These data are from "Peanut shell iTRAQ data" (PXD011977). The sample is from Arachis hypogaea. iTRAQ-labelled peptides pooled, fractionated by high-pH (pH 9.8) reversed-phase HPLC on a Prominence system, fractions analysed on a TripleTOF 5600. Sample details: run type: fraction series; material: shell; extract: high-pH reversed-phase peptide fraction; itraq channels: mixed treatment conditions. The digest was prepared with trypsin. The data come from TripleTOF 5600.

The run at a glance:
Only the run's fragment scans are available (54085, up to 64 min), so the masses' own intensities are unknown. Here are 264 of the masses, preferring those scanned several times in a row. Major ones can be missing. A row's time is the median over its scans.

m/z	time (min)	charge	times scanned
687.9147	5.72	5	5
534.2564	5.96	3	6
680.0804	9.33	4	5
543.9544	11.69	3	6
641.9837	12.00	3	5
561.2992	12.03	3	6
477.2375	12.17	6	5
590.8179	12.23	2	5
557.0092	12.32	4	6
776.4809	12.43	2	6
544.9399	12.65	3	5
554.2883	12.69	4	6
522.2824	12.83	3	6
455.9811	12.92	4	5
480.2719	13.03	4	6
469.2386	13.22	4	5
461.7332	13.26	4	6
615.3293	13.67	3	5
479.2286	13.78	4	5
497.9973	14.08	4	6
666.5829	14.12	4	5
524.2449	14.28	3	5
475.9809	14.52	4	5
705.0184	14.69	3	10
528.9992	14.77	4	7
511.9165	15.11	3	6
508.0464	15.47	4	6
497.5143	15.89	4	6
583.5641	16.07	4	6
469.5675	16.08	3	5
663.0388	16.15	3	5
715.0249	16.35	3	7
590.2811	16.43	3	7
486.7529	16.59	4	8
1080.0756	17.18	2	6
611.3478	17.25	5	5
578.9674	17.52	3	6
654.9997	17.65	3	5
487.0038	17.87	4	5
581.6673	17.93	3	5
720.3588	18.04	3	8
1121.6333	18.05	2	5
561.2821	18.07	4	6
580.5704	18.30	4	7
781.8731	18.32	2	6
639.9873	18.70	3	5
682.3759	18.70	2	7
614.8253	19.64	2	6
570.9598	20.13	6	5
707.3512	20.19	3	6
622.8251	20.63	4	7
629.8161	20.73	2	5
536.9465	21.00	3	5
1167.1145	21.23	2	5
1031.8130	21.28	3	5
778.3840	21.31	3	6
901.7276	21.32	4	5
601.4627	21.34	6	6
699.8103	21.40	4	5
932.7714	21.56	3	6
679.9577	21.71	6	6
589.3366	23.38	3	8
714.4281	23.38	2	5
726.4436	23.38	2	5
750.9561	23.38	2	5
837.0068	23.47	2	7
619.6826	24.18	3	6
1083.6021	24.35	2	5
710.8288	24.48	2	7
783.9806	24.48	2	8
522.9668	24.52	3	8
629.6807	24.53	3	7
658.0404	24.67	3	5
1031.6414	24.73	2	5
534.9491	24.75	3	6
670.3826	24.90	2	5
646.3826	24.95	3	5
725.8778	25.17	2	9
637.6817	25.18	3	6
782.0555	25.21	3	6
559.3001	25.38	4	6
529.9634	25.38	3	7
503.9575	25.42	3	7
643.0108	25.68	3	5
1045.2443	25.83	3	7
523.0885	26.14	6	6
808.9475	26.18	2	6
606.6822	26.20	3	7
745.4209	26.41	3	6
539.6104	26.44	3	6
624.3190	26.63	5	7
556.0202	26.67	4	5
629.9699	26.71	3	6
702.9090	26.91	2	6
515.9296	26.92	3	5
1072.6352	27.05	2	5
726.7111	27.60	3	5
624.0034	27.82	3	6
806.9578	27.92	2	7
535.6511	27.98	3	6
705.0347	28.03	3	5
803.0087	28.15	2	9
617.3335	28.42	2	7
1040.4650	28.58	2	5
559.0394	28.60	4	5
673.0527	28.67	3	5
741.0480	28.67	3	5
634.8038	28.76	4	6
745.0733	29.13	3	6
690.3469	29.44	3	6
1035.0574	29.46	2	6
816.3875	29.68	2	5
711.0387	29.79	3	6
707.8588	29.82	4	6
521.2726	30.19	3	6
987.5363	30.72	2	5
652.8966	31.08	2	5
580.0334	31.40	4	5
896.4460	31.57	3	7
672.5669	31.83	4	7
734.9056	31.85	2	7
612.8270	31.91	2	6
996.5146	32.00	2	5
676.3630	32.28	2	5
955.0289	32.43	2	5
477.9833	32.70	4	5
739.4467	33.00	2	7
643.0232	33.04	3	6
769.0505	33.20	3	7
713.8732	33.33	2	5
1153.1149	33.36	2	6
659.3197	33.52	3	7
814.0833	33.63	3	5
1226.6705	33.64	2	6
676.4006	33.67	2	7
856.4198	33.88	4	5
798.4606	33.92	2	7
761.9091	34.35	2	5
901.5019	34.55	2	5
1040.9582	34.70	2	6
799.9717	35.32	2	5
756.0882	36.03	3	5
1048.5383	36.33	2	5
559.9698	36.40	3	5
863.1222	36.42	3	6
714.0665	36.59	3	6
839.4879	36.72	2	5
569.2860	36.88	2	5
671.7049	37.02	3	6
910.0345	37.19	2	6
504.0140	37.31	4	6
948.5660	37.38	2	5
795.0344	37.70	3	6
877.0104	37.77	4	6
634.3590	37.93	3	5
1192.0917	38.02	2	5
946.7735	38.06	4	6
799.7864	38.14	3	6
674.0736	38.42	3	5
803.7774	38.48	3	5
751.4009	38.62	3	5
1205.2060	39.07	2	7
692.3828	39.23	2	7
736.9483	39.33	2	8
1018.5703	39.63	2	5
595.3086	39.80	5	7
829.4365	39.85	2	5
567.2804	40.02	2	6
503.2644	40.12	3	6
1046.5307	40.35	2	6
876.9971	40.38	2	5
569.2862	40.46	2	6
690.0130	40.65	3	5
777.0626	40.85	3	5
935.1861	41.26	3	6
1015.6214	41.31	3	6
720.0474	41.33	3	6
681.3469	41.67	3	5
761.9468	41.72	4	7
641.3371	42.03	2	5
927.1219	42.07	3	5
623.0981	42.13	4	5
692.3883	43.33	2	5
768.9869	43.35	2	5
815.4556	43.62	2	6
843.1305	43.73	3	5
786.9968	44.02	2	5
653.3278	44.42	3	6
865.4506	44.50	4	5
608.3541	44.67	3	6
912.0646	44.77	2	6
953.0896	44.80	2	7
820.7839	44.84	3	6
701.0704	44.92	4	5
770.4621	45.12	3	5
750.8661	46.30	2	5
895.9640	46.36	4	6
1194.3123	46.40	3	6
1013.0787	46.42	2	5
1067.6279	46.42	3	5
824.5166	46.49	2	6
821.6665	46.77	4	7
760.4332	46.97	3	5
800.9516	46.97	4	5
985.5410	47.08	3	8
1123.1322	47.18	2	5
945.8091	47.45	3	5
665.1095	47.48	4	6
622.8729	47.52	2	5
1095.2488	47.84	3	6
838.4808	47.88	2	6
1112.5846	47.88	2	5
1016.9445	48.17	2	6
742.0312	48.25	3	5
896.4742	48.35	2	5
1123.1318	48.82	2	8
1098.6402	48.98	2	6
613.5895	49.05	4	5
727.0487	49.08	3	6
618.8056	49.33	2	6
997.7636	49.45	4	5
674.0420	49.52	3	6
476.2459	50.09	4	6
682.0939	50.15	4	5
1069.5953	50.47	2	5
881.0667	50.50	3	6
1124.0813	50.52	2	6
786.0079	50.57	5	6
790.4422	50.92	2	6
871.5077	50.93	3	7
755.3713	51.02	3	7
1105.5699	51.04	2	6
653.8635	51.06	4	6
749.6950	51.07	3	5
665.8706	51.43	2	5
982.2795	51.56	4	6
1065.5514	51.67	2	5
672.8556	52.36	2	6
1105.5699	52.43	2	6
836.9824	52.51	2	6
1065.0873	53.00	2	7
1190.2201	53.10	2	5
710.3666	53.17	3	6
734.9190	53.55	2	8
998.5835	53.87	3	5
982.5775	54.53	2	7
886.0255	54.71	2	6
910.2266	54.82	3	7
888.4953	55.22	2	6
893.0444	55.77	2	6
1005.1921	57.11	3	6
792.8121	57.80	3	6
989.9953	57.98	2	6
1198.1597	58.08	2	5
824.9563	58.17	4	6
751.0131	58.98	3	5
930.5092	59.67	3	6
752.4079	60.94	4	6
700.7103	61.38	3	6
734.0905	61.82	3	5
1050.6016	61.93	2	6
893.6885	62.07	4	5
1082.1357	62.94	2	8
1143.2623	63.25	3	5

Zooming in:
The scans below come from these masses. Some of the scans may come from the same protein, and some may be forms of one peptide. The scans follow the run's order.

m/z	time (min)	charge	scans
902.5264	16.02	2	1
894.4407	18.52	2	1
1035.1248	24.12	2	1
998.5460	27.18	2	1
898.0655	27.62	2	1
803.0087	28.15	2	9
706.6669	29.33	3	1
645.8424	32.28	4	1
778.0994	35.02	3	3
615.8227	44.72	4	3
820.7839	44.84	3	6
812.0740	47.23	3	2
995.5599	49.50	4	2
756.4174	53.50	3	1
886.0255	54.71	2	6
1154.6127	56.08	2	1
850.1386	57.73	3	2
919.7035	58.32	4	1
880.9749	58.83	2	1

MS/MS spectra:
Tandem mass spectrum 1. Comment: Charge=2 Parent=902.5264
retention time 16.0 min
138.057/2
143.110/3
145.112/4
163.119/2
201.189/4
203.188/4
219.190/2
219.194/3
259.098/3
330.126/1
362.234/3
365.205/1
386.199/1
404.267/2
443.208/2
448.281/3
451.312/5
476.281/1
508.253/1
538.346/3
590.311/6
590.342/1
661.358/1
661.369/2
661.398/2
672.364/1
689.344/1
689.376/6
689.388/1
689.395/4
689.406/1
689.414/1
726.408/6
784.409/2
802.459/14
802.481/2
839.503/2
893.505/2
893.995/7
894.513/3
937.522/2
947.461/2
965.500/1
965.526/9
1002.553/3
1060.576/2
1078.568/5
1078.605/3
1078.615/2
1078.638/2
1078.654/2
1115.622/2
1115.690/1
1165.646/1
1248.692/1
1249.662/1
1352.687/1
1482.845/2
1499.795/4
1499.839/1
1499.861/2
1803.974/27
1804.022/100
Proposed peptide: [iTRAQ8plex]-GNNVLYISTSK[iTRAQ8plex]
Estimated probability: 99%
From: Sm domain-containing protein (Ahy_A07g031891, A0A445C5C0)
Assignments: 362.234 is b1; 448.281 is a2; 451.312 is y1; 476.281 is b2; 538.346 is y2; 590.311 is b3; 672.364 is b4-NH3; 689.388 is b4; 802.481 is b5; 839.503 is y5; 893.505 is p-H2O²⁺; 893.995 is p-NH3²⁺; 965.526 is b6; 1002.553 is y6; 1078.615 is b7; 1165.646 is b8; 1248.692 is b9-H2O; 1249.662 is b9-NH3; 1804.022 is p

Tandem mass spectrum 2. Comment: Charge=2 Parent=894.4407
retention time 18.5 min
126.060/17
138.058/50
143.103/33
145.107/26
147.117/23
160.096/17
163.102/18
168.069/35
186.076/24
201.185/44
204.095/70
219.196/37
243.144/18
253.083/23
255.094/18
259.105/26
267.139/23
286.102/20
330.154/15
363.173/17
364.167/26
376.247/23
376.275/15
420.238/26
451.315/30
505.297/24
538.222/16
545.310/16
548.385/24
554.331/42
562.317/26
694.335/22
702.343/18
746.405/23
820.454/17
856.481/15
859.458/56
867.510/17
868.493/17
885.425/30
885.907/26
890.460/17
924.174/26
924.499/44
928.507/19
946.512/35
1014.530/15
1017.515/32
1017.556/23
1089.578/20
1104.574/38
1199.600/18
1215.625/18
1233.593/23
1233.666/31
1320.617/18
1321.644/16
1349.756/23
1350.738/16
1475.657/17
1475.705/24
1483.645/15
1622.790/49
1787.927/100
Proposed peptide: [iTRAQ8plex]-AEGPSLSASESSNTF
Estimated probability: 99%
From: BZIP domain-containing protein (Ahy_A01g004260, A0A445EVB3)
Assignments: 267.139 is y2; 363.173 is y3-H2O; 376.247 is b1; 505.297 is b2; 538.222 is y5-NH3; 562.317 is b3; 746.405 is b5; 885.425 is p-H2O²⁺; 885.907 is p-NH3²⁺; 928.507 is b7-H2O; 946.512 is b7; 1017.556 is b8; 1104.574 is b9; 1215.625 is b10-H2O; 1622.790 is b14

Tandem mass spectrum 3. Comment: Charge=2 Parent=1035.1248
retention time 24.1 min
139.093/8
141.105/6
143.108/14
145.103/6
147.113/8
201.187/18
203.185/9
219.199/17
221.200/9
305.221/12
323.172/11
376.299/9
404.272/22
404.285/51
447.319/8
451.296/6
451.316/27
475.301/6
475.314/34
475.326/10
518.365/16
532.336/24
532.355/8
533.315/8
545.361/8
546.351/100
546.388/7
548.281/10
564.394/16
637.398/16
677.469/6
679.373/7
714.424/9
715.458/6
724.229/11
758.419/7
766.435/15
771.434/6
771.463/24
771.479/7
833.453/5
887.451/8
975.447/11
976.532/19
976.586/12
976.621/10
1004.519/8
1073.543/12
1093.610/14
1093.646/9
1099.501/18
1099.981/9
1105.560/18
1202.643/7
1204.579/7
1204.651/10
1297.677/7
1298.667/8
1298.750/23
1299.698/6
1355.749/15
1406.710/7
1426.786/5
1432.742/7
Proposed peptide: [iTRAQ8plex]-VAAPAGPPQPLEWK[iTRAQ8plex]
Estimated probability: 99%
From: Serine/threonine-protein phosphatase 2A 55 kDa regulatory subunit B (Ahy_B09g095158, A0A444XD35)
Assignments: 323.172 is int. PPQ; 404.285 is b1; 447.319 is a2; 451.316 is y1; 475.314 is b2; 518.365 is a3; 546.351 is b3; 548.281 is int. PAGPPQ; 637.398 is y2; 766.435 is y3; 771.463 is b6; 833.453 is y13²⁺; 976.586 is y5; 1093.646 is b9; 1298.750 is y8; 1355.749 is y9; 1426.786 is y10

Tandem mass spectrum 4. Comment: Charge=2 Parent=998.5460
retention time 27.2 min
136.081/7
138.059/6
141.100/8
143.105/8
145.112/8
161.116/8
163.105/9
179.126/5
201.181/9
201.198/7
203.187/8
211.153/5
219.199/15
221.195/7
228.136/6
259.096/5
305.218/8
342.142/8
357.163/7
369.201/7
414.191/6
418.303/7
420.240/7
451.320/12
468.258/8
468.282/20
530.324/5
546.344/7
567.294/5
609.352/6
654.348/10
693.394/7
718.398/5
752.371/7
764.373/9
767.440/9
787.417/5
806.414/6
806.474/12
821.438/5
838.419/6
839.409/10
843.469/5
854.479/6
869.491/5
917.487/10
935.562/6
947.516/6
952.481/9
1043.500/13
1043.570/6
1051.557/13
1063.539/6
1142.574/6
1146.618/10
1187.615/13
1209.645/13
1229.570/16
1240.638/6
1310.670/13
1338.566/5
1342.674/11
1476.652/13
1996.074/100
Proposed peptide: [iTRAQ8plex]-YWLSVGAQPSEAVER
Estimated probability: 90%
From: Ribosomal protein S16 (Ahy_B01g054968, A0A445AUR2)
Assignments: 468.282 is b1; 654.348 is b2; 767.440 is b3; 854.479 is b4; 1043.500 is y10; 1142.574 is y11; 1209.645 is b8; 1342.674 is y13

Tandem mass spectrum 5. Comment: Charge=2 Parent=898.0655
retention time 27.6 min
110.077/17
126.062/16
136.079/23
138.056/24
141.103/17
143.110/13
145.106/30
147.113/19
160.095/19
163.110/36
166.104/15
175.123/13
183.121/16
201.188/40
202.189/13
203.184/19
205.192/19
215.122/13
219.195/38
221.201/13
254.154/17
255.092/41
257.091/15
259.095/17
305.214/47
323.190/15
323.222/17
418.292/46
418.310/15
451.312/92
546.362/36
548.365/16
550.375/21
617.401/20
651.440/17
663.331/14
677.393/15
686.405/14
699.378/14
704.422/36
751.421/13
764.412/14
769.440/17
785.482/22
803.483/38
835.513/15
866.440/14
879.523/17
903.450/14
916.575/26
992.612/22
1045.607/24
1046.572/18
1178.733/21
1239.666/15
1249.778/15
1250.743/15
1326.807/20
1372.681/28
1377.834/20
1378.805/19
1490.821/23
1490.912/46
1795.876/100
Proposed peptide: [iTRAQ8plex]-IQASVLEVTVK[iTRAQ8plex]
Estimated probability: 99%
From: C2 domain-containing protein (Ahy_A06g026665, A0A445CL95)
Assignments: 305.214 is intact tag; 418.292 is b1; 451.312 is y1; 546.362 is b2; 617.401 is b3; 651.440 is y3; 686.405 is b4-H2O; 704.422 is b4; 785.482 is b5-H2O; 803.483 is b5; 916.575 is b6; 992.612 is y6; 1045.607 is b7; 1178.733 is y8; 1249.778 is y9; 1326.807 is b10-H2O; 1377.834 is y10

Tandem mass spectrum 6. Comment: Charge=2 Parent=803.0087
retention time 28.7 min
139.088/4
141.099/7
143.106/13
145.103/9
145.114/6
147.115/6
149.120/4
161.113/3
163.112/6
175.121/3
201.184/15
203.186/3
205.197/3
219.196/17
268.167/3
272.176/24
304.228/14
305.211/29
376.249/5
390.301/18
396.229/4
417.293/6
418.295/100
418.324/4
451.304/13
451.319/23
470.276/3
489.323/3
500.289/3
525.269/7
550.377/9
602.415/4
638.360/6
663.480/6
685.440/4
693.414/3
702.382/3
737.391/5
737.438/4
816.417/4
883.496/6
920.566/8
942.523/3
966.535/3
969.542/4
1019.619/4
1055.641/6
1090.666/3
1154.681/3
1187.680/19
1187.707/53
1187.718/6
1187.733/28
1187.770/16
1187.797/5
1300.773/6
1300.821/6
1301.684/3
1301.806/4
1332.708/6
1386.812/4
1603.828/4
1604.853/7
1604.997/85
Proposed peptide: [iTRAQ8plex]-IPAVQELVK[iTRAQ8plex]
Estimated probability: 99%
From: Uncharacterized protein (Ahy_B04g069270, A0A444ZC42)
Assignments: 268.167 is int. PAV; 305.211 is intact tag; 390.301 is a1; 418.295 is b1; 451.319 is y1; 525.269 is int. PAVQE; 550.377 is y2; 663.480 is y3; 920.566 is y5; 1055.641 is b7; 1090.666 is y7; 1187.733 is y8

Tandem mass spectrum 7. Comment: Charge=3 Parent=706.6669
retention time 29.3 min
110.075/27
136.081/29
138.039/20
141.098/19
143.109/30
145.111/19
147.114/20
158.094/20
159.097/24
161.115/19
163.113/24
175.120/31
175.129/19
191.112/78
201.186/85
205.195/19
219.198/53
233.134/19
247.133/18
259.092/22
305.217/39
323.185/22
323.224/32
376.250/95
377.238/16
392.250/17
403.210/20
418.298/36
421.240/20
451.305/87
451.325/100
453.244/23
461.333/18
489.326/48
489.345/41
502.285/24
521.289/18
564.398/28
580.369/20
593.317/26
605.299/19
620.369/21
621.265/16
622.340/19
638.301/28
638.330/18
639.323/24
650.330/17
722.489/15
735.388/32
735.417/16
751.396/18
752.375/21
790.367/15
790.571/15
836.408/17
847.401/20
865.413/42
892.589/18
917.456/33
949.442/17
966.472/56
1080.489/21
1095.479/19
Proposed peptide: [iTRAQ8plex]-AIMDGGSSETNINAFMR
Estimated probability: 99%
From: UDP-glycosyltransferase (Ahy_A07g032511, A0A445C723)
Assignments: 158.094 is y1-NH3; 175.120 is y1; 376.250 is b1; 461.333 is a2; 489.326 is b2; 620.369 is b3; 621.265 is y5-NH3; 638.301 is y5; 735.388 is b4; 751.396 is y6; 865.413 is y7; 949.442 is y8-NH3; 966.472 is y8

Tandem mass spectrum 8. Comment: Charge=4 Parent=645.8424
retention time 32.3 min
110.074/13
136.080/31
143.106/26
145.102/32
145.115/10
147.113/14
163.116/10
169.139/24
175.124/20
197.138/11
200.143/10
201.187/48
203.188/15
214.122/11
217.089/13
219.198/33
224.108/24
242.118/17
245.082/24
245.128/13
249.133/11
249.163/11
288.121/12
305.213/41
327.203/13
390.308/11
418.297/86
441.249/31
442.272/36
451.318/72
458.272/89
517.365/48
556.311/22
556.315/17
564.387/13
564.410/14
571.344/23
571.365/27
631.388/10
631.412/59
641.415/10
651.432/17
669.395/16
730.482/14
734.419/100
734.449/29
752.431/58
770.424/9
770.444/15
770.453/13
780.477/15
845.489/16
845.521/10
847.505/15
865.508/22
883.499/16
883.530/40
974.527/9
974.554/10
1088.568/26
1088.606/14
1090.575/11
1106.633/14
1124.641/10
Proposed peptide: [iTRAQ8plex]-HNLTLPSGLTADEFESLK[iTRAQ8plex]
Estimated probability: 99%
From: Abscisic acid receptor (Ahy_Scaffold1g107443, A0A444WVQ5)
Assignments: 110.074 is H immonium; 288.121 is int. TAD; 305.213 is intact tag; 442.272 is b1; 451.318 is y1; 556.315 is b2; 564.410 is y2; 651.432 is y3; 669.395 is b3; 752.431 is b4-H2O; 770.444 is b4; 780.477 is y4; 865.508 is b5-H2O; 883.530 is b5; 1106.633 is b8-H2O; 1124.641 is b8

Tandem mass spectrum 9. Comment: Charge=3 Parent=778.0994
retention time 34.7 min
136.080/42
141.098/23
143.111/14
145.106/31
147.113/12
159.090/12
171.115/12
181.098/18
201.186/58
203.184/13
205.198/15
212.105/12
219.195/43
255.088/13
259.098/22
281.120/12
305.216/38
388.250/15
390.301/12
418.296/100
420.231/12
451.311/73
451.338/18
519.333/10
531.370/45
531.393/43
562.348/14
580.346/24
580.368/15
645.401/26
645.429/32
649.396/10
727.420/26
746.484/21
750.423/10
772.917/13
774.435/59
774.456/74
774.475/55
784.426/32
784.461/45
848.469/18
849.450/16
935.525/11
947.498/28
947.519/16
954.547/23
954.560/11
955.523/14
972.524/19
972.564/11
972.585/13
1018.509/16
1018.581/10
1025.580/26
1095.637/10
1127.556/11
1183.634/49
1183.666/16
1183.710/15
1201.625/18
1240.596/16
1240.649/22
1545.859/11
Proposed peptide: [iTRAQ8plex]-IINEPTAASLAYGFEK[iTRAQ8plex]
Estimated probability: 99%
From: Uncharacterized protein (Ahy_B04g069270, A0A444ZC42)
Assignments: 305.216 is intact tag; 390.301 is a1; 418.296 is b1; 451.311 is y1; 531.393 is b2; 562.348 is y2-H2O; 580.368 is y2; 645.429 is b3; 727.420 is y3; 774.475 is b4; 784.461 is y4; 947.519 is y5; 954.560 is b6-H2O; 955.523 is b6-NH3; 972.564 is b6; 1025.580 is b7-H2O; 1183.666 is b9-H2O; 1201.625 is y8-NH3

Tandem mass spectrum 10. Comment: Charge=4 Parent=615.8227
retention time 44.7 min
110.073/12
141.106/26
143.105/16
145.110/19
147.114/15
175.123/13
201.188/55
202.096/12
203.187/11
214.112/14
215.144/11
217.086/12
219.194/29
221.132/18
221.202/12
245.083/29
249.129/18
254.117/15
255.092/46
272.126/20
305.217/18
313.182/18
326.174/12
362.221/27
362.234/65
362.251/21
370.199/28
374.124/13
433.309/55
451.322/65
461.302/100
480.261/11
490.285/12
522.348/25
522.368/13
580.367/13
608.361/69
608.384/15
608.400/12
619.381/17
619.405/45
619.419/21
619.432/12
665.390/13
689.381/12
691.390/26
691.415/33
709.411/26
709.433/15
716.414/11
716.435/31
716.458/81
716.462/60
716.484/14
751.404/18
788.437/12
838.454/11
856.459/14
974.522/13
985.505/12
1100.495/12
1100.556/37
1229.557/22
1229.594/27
Proposed peptide: [iTRAQ8plex]-MMLAHAASAQGISVVEQVTGR
Estimated probability: 60%
Alternatives: something else 40%
From: dihydrolipoyl dehydrogenase (Ahy_B01g055548, A0A445AWI7), if the peptide is right
Assignments: 110.073 is H immonium; 480.261 is b6²⁺; 751.404 is b4; 788.437 is y7; 974.522 is y9

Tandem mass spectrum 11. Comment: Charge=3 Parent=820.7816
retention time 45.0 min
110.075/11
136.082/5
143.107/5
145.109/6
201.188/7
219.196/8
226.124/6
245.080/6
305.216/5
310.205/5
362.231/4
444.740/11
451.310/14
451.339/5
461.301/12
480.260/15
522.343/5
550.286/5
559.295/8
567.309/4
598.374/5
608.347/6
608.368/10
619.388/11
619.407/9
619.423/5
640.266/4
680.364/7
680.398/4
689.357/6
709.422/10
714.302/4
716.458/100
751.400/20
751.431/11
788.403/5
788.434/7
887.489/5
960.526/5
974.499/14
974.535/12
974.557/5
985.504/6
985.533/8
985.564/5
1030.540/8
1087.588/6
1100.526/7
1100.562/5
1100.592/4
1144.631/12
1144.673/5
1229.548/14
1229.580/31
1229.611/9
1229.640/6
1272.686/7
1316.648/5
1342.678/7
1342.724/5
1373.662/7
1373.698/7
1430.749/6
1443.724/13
Proposed peptide: [iTRAQ8plex]-MMLAHAASAQGISVVEQVTGR
Estimated probability: 99%
From: dihydrolipoyl dehydrogenase (Ahy_B01g055548, A0A445AWI7)
Assignments: 444.740 is b5²⁺; 480.260 is b6²⁺; 550.286 is b8-H2O²⁺; 559.295 is b8²⁺; 689.357 is y6; 751.400 is b4; 788.434 is y7; 887.489 is y8; 974.535 is y9; 1030.540 is b7; 1144.631 is y11; 1272.686 is y12; 1373.698 is b11; 1430.749 is y14
Another precursor seems to contribute: [iTRAQ8plex]-GVFTFEDEITSTLPPAK[iTRAQ8plex] (3+), giving 461.301 is b2; 608.368 is b3; 619.407 is y3; 709.422 is b4; 716.458 is y4; 985.533 is b6; 1100.562 is b7; 1342.678 is b9; 1443.724 is b10

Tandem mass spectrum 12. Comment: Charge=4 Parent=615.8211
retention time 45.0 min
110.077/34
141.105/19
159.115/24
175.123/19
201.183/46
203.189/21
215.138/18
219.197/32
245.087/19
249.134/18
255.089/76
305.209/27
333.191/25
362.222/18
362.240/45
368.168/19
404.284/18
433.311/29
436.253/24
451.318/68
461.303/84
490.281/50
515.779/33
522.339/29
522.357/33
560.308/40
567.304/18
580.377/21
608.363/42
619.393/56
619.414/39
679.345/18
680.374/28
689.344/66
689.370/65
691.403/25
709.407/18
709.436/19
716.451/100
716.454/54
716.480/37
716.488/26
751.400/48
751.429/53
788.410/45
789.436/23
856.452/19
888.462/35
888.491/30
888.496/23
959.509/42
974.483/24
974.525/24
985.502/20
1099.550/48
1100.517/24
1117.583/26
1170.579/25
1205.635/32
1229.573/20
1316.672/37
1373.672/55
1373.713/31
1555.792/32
Same neutral mass as scan 11, in a different charge state and at about the same time. The peaks in common include that scan's b11, y6 and y9.
Proposed peptide: [iTRAQ8plex]-MMLAHAASAQGISVVEQVTGR
Estimated probability: 99%
From: dihydrolipoyl dehydrogenase (Ahy_B01g055548, A0A445AWI7)
Assignments: 333.191 is y3; 436.253 is b1; 515.779 is b7²⁺; 560.308 is y5; 567.304 is b2; 680.374 is b3; 689.370 is y6; 751.400 is y15²⁺; 751.429 is b4; 888.462 is b5; 959.509 is b6; 974.525 is y9; 1099.550 is b8-H2O; 1117.583 is b8; 1316.672 is b10; 1373.713 is b11; 1555.792 is b13-H2O

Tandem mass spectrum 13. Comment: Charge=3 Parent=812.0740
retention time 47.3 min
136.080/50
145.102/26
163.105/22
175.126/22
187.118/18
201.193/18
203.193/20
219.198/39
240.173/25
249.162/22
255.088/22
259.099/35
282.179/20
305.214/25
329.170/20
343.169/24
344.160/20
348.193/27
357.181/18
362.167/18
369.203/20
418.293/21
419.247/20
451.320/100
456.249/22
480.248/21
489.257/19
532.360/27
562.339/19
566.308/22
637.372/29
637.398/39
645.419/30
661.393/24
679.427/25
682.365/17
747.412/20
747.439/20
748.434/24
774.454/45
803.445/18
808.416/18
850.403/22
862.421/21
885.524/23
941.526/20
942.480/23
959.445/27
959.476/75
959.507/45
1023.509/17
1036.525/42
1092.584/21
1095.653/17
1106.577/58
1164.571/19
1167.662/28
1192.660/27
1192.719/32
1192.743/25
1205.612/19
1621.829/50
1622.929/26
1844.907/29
Proposed peptide: IYAAFGSSAPYTVFPDSQPFLR
Estimated probability: 80%
Alternatives: something else 20%
From: Haloacid dehalogenase-like hydrolase domain-containing protein 3 (Ahy_A04g020648, A0A445DI91), if the peptide is right
Assignments: 249.162 is a2; 348.193 is b3; 480.248 is y8²⁺; 566.308 is b5; 747.412 is y6; 850.403 is b9-H2O; 942.480 is y8-NH3; 959.507 is y8; 1106.577 is y9; 1205.612 is y10

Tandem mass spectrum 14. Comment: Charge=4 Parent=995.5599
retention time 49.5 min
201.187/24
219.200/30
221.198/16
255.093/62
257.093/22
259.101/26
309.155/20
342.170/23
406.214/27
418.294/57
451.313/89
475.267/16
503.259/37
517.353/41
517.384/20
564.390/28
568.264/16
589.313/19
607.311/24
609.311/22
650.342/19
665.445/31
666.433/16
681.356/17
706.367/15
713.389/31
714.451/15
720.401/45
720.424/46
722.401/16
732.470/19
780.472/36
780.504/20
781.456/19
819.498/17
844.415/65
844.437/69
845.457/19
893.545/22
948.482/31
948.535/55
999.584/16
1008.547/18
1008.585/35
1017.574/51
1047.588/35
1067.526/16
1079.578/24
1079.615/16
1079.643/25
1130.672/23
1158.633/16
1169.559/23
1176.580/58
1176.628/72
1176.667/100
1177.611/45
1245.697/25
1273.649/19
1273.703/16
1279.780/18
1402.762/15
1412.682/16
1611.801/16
Proposed peptide: [iTRAQ8plex]-IVSQSEVEPPPPNPIMPIDNQLSLADIDTIK[iTRAQ8plex]
Estimated probability: 90%
From: mitogen-activated protein kinase kinase (Ahy_A01g001675, A0A445EP42)
Assignments: 309.155 is int. PPN; 418.294 is b1; 451.313 is y1; 503.259 is int. PPPPN; 517.353 is b2; 564.390 is y2; 665.445 is y3; 681.356 is int. PIDNQL; 714.451 is b4-H2O; 732.470 is b4; 780.472 is y4; 819.498 is b5; 893.545 is y5; 948.535 is b6; 1008.585 is y6; 1047.588 is b7; 1079.615 is y7; 1158.633 is b8-H2O; 1176.628 is b8; 1245.697 is a9; 1273.703 is b9

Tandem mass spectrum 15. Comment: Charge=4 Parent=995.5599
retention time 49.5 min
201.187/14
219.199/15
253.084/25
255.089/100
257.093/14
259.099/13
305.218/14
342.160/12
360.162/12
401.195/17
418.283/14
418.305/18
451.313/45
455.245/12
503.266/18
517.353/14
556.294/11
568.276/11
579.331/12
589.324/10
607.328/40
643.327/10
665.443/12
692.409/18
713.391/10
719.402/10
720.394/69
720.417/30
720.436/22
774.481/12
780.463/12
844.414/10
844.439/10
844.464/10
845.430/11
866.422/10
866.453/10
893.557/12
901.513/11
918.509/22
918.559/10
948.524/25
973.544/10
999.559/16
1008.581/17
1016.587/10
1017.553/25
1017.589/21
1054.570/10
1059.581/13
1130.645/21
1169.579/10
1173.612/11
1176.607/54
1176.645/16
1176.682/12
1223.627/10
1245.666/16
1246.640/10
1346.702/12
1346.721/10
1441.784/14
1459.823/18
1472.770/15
Same precursor as scan 14 and at about the same time. Shared peaks include scan 14's b2, b6, b8, y1, y3, y4, y5 and y6.
Proposed peptide: [iTRAQ8plex]-IVSQSEVEPPPPNPIMPIDNQLSLADIDTIK[iTRAQ8plex]
Estimated probability: 60%
Alternatives: something else 40%
From: mitogen-activated protein kinase kinase (Ahy_A01g001675, A0A445EP42), if the peptide is right
Assignments: 451.313 is y1; 517.353 is b2; 665.443 is y3; 780.463 is y4; 866.453 is y13-H2O²⁺; 893.557 is y5; 948.524 is b6; 1008.581 is y6; 1176.645 is b8

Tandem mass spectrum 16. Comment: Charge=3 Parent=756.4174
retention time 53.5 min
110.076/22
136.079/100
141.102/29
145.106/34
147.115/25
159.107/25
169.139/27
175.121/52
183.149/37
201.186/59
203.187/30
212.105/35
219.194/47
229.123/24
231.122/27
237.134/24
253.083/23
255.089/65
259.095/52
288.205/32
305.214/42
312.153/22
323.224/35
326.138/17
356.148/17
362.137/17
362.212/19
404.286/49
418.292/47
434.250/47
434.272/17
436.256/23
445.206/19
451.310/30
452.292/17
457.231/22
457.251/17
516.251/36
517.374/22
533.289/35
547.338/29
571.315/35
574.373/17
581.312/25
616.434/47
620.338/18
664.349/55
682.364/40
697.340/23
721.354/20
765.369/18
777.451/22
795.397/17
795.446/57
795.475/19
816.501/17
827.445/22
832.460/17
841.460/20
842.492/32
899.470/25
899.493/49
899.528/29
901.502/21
Proposed peptide: [iTRAQ8plex]-EFTIPIYTVGPVLPNFR
Estimated probability: 90%
From: UDP-glycosyltransferase (Ahy_A07g032511, A0A445C723)
Assignments: 175.121 is y1; 434.250 is b1; 516.251 is y4-NH3; 533.289 is y4; 581.312 is b2; 664.349 is b3-H2O; 682.364 is b3; 777.451 is b4-H2O; 795.446 is b4; 842.492 is y7; 899.493 is y8

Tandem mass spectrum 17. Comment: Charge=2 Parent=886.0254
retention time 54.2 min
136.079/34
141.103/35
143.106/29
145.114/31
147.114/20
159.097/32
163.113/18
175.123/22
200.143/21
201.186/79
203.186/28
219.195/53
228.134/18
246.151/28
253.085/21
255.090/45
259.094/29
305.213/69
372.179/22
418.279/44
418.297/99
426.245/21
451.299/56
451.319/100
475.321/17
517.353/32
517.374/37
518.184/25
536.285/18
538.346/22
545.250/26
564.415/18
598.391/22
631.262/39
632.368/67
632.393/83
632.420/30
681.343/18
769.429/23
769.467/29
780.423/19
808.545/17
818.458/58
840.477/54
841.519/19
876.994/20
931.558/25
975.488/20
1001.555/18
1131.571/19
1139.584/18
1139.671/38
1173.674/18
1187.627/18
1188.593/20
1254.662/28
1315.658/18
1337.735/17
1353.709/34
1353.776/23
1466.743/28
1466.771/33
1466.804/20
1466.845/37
Proposed peptide: [iTRAQ8plex]-IVDWLAGNFK[iTRAQ8plex]
Estimated probability: 99%
From: Uncharacterized protein (Ahy_B04g069270, A0A444ZC42)
Assignments: 305.213 is intact tag; 418.297 is b1; 451.319 is y1; 517.374 is b2; 598.391 is y2; 632.393 is b3; 818.458 is b4; 840.477 is y5; 931.558 is b5; 1139.671 is y7; 1173.674 is b8; 1254.662 is y8

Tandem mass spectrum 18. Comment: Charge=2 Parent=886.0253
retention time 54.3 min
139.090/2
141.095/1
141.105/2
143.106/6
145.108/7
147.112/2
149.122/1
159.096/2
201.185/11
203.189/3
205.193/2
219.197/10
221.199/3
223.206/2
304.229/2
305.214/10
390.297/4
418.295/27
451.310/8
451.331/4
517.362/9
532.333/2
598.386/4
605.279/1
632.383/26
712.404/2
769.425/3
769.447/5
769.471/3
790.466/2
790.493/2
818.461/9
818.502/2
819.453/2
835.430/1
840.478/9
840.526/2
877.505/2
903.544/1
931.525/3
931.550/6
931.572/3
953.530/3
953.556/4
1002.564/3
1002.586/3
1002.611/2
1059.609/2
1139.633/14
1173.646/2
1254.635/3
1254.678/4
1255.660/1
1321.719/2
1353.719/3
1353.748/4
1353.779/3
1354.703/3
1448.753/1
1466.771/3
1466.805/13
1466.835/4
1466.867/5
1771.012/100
The same precursor as scan 17 and at about the same time. The peaks in common include scan 17's b2, b3, b4, b5, y1, y2, y5 and y8.
Proposed peptide: [iTRAQ8plex]-IVDWLAGNFK[iTRAQ8plex]
Estimated probability: 99%
From: Uncharacterized protein (Ahy_B04g069270, A0A444ZC42)
Assignments: 390.297 is a1; 418.295 is b1; 451.310 is y1; 517.362 is b2; 598.386 is y2; 632.383 is b3; 769.447 is y4; 790.466 is a4; 818.461 is b4; 840.478 is y5; 877.505 is p-NH3²⁺; 931.550 is b5; 953.556 is y6; 1002.586 is b6; 1059.609 is b7; 1139.633 is y7; 1173.646 is b8; 1254.678 is y8; 1353.748 is y9

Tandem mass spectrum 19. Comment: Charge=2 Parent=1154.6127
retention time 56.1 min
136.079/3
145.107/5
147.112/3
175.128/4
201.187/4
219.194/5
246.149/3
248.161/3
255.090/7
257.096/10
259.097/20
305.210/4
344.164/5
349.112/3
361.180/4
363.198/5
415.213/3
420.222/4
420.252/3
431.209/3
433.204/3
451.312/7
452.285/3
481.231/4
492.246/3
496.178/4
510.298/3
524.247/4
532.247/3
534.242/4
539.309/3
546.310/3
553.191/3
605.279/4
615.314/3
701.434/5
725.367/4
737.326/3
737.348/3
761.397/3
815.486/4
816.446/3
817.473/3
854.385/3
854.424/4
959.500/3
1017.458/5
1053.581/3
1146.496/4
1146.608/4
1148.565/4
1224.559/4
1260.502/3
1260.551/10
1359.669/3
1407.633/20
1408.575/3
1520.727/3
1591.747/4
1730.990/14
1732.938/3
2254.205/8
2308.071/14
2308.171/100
Proposed peptide: [iTRAQ8plex]-DMADESSIAVAVNNLVSLR
Estimated probability: 60%
Alternatives: something else 40%
From: Signal recognition particle subunit SRP72 (Ahy_A03g010195, A0A445DLY7), if the peptide is right
Assignments: 305.210 is intact tag; 701.434 is y6; 737.348 is b4; 815.486 is y7; 1224.559 is b9

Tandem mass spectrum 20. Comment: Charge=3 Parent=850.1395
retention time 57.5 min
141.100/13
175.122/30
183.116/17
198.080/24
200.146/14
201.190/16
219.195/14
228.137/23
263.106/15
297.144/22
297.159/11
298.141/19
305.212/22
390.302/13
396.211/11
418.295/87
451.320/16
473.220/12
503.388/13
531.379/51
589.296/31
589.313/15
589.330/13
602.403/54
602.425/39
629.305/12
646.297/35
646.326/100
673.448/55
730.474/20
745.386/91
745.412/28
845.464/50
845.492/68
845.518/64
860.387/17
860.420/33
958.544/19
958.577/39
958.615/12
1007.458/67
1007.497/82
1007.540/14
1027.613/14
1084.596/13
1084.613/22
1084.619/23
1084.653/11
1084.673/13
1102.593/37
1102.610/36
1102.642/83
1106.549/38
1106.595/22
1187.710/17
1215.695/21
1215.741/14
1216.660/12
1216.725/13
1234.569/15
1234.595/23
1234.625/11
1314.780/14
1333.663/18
Proposed peptide: [iTRAQ8plex]-LLAAGDLSGLVQVFDVGGGSAAAR
Estimated probability: 99%
From: U3 small nucleolar RNA-associated protein 15 C-terminal domain-containing protein (Ahy_A02g005123, A0A445E629)
Assignments: 175.122 is y1; 305.212 is intact tag; 390.302 is a1; 418.295 is b1; 503.388 is a2; 531.379 is b2; 589.313 is y7; 602.425 is b3; 629.305 is y8-NH3; 646.326 is y8; 673.448 is b4; 730.474 is b5; 745.386 is y9; 845.492 is b6; 860.420 is y10; 958.577 is b7; 1007.497 is y11; 1027.613 is b8-H2O; 1084.619 is b9-H2O; 1102.642 is b9; 1106.549 is y12; 1215.741 is b10; 1234.625 is y13; 1314.780 is b11; 1333.663 is y14

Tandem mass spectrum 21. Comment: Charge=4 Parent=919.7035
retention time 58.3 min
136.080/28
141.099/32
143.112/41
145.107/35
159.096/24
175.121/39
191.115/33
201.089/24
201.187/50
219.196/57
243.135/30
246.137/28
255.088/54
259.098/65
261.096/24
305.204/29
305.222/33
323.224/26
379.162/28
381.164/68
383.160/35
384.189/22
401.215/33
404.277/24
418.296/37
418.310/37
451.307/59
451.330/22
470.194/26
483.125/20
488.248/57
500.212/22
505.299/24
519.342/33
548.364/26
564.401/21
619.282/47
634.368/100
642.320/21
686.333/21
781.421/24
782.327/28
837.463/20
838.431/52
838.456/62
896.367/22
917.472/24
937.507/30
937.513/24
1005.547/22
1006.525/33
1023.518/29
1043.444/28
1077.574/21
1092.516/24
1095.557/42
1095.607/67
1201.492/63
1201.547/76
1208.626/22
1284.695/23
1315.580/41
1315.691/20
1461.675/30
Proposed peptide: [iTRAQ8plex]-ITDFGVSAIMESTSGQANTFIGTFNYMSPER
Estimated probability: 90%
From: mitogen-activated protein kinase kinase (Ahy_A01g001675, A0A445EP42)
Assignments: 175.121 is y1; 383.160 is y6-NH3²⁺; 384.189 is y3-NH3; 401.215 is y3; 418.296 is b1; 488.248 is y4; 519.342 is b2; 619.282 is y5; 634.368 is b3; 838.456 is b5; 937.513 is b6; 1043.444 is y8; 1077.574 is b8-H2O; 1095.607 is b8; 1201.547 is y10; 1461.675 is y12

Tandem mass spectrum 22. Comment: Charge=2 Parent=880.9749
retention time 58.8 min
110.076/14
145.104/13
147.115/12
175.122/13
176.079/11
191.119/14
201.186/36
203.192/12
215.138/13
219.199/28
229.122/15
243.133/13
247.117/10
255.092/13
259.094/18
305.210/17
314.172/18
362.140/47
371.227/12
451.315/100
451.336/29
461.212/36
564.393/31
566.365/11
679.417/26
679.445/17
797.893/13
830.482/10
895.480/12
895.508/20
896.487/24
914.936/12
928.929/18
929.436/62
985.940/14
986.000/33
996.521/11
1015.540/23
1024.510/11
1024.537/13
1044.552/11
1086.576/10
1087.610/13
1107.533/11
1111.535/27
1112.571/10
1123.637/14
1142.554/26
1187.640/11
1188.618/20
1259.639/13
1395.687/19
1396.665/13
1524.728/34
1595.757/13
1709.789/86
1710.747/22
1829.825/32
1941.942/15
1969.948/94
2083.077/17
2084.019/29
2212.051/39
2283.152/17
Proposed peptide: no confident match

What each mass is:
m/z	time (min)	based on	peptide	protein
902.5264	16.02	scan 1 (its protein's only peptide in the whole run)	[iTRAQ8plex]-GNNVLYISTSK[iTRAQ8plex]	Sm domain-containing protein (A0A445C5C0) (rests on one peptide)
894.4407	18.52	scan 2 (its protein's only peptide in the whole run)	[iTRAQ8plex]-AEGPSLSASESSNTF	BZIP domain-containing protein (A0A445EVB3) (rests on one peptide)
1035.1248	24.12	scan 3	[iTRAQ8plex]-VAAPAGPPQPLEWK[iTRAQ8plex]	Serine/threonine-protein phosphatase 2A 55 kDa regulatory subunit B (A0A444XD35)
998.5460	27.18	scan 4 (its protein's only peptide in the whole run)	[iTRAQ8plex]-YWLSVGAQPSEAVER	Ribosomal protein S16 (A0A445AUR2) (rests on one peptide)
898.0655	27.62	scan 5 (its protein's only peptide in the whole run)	[iTRAQ8plex]-IQASVLEVTVK[iTRAQ8plex]	C2 domain-containing protein (A0A445CL95) (rests on one peptide)
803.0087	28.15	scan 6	[iTRAQ8plex]-IPAVQELVK[iTRAQ8plex]	Uncharacterized protein (A0A444ZC42)
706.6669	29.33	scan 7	[iTRAQ8plex]-AIMDGGSSETNINAFMR	UDP-glycosyltransferase (A0A445C723)
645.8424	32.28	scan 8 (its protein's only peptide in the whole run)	[iTRAQ8plex]-HNLTLPSGLTADEFESLK[iTRAQ8plex]	Abscisic acid receptor (A0A444WVQ5) (rests on one peptide)
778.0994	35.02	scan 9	[iTRAQ8plex]-IINEPTAASLAYGFEK[iTRAQ8plex]	Uncharacterized protein (A0A444ZC42)
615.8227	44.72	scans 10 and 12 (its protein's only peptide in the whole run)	[iTRAQ8plex]-MMLAHAASAQGISVVEQVTGR	dihydrolipoyl dehydrogenase (A0A445AWI7) (rests on one peptide)
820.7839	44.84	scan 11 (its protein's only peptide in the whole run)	[iTRAQ8plex]-MMLAHAASAQGISVVEQVTGR	dihydrolipoyl dehydrogenase (A0A445AWI7) (rests on one peptide)
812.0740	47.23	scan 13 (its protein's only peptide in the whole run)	IYAAFGSSAPYTVFPDSQPFLR (uncertain)	Haloacid dehalogenase-like hydrolase domain-containing protein 3 (A0A445DI91), if the peptide is right (rests on one peptide)
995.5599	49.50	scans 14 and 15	[iTRAQ8plex]-IVSQSEVEPPPPNPIMPIDNQLSLADIDTIK[iTRAQ8plex]	mitogen-activated protein kinase kinase (A0A445EP42)
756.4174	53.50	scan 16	[iTRAQ8plex]-EFTIPIYTVGPVLPNFR	UDP-glycosyltransferase (A0A445C723)
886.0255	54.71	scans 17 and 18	[iTRAQ8plex]-IVDWLAGNFK[iTRAQ8plex]	Uncharacterized protein (A0A444ZC42)
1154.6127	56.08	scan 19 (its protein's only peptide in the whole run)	[iTRAQ8plex]-DMADESSIAVAVNNLVSLR (uncertain)	Signal recognition particle subunit SRP72 (A0A445DLY7), if the peptide is right (rests on one peptide)
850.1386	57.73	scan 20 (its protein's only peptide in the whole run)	[iTRAQ8plex]-LLAAGDLSGLVQVFDVGGGSAAAR	U3 small nucleolar RNA-associated protein 15 C-terminal domain-containing protein (A0A445E629) (rests on one peptide)
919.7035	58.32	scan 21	[iTRAQ8plex]-ITDFGVSAIMESTSGQANTFIGTFNYMSPER	mitogen-activated protein kinase kinase (A0A445EP42)
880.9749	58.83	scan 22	unknown	-

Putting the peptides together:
- Scans 6, 9, 17 and 18: 3 peptides of Uncharacterized protein (Ahy_B04g069270, A0A444ZC42). These scans cover residues 235-250, 298-307 and 408-416 of its 842 residues.
- Scans 7 and 16: 2 peptides of UDP-glycosyltransferase (Ahy_A07g032511, A0A445C723). These scans cover residues 238-254 and 447-463 of its 466 residues.
- Scans 14 and 21: 2 peptides of mitogen-activated protein kinase kinase (Ahy_A01g001675, A0A445EP42). These scans cover residues 47-77 and 211-241 of its 359 residues. Scan 15 may belong here too.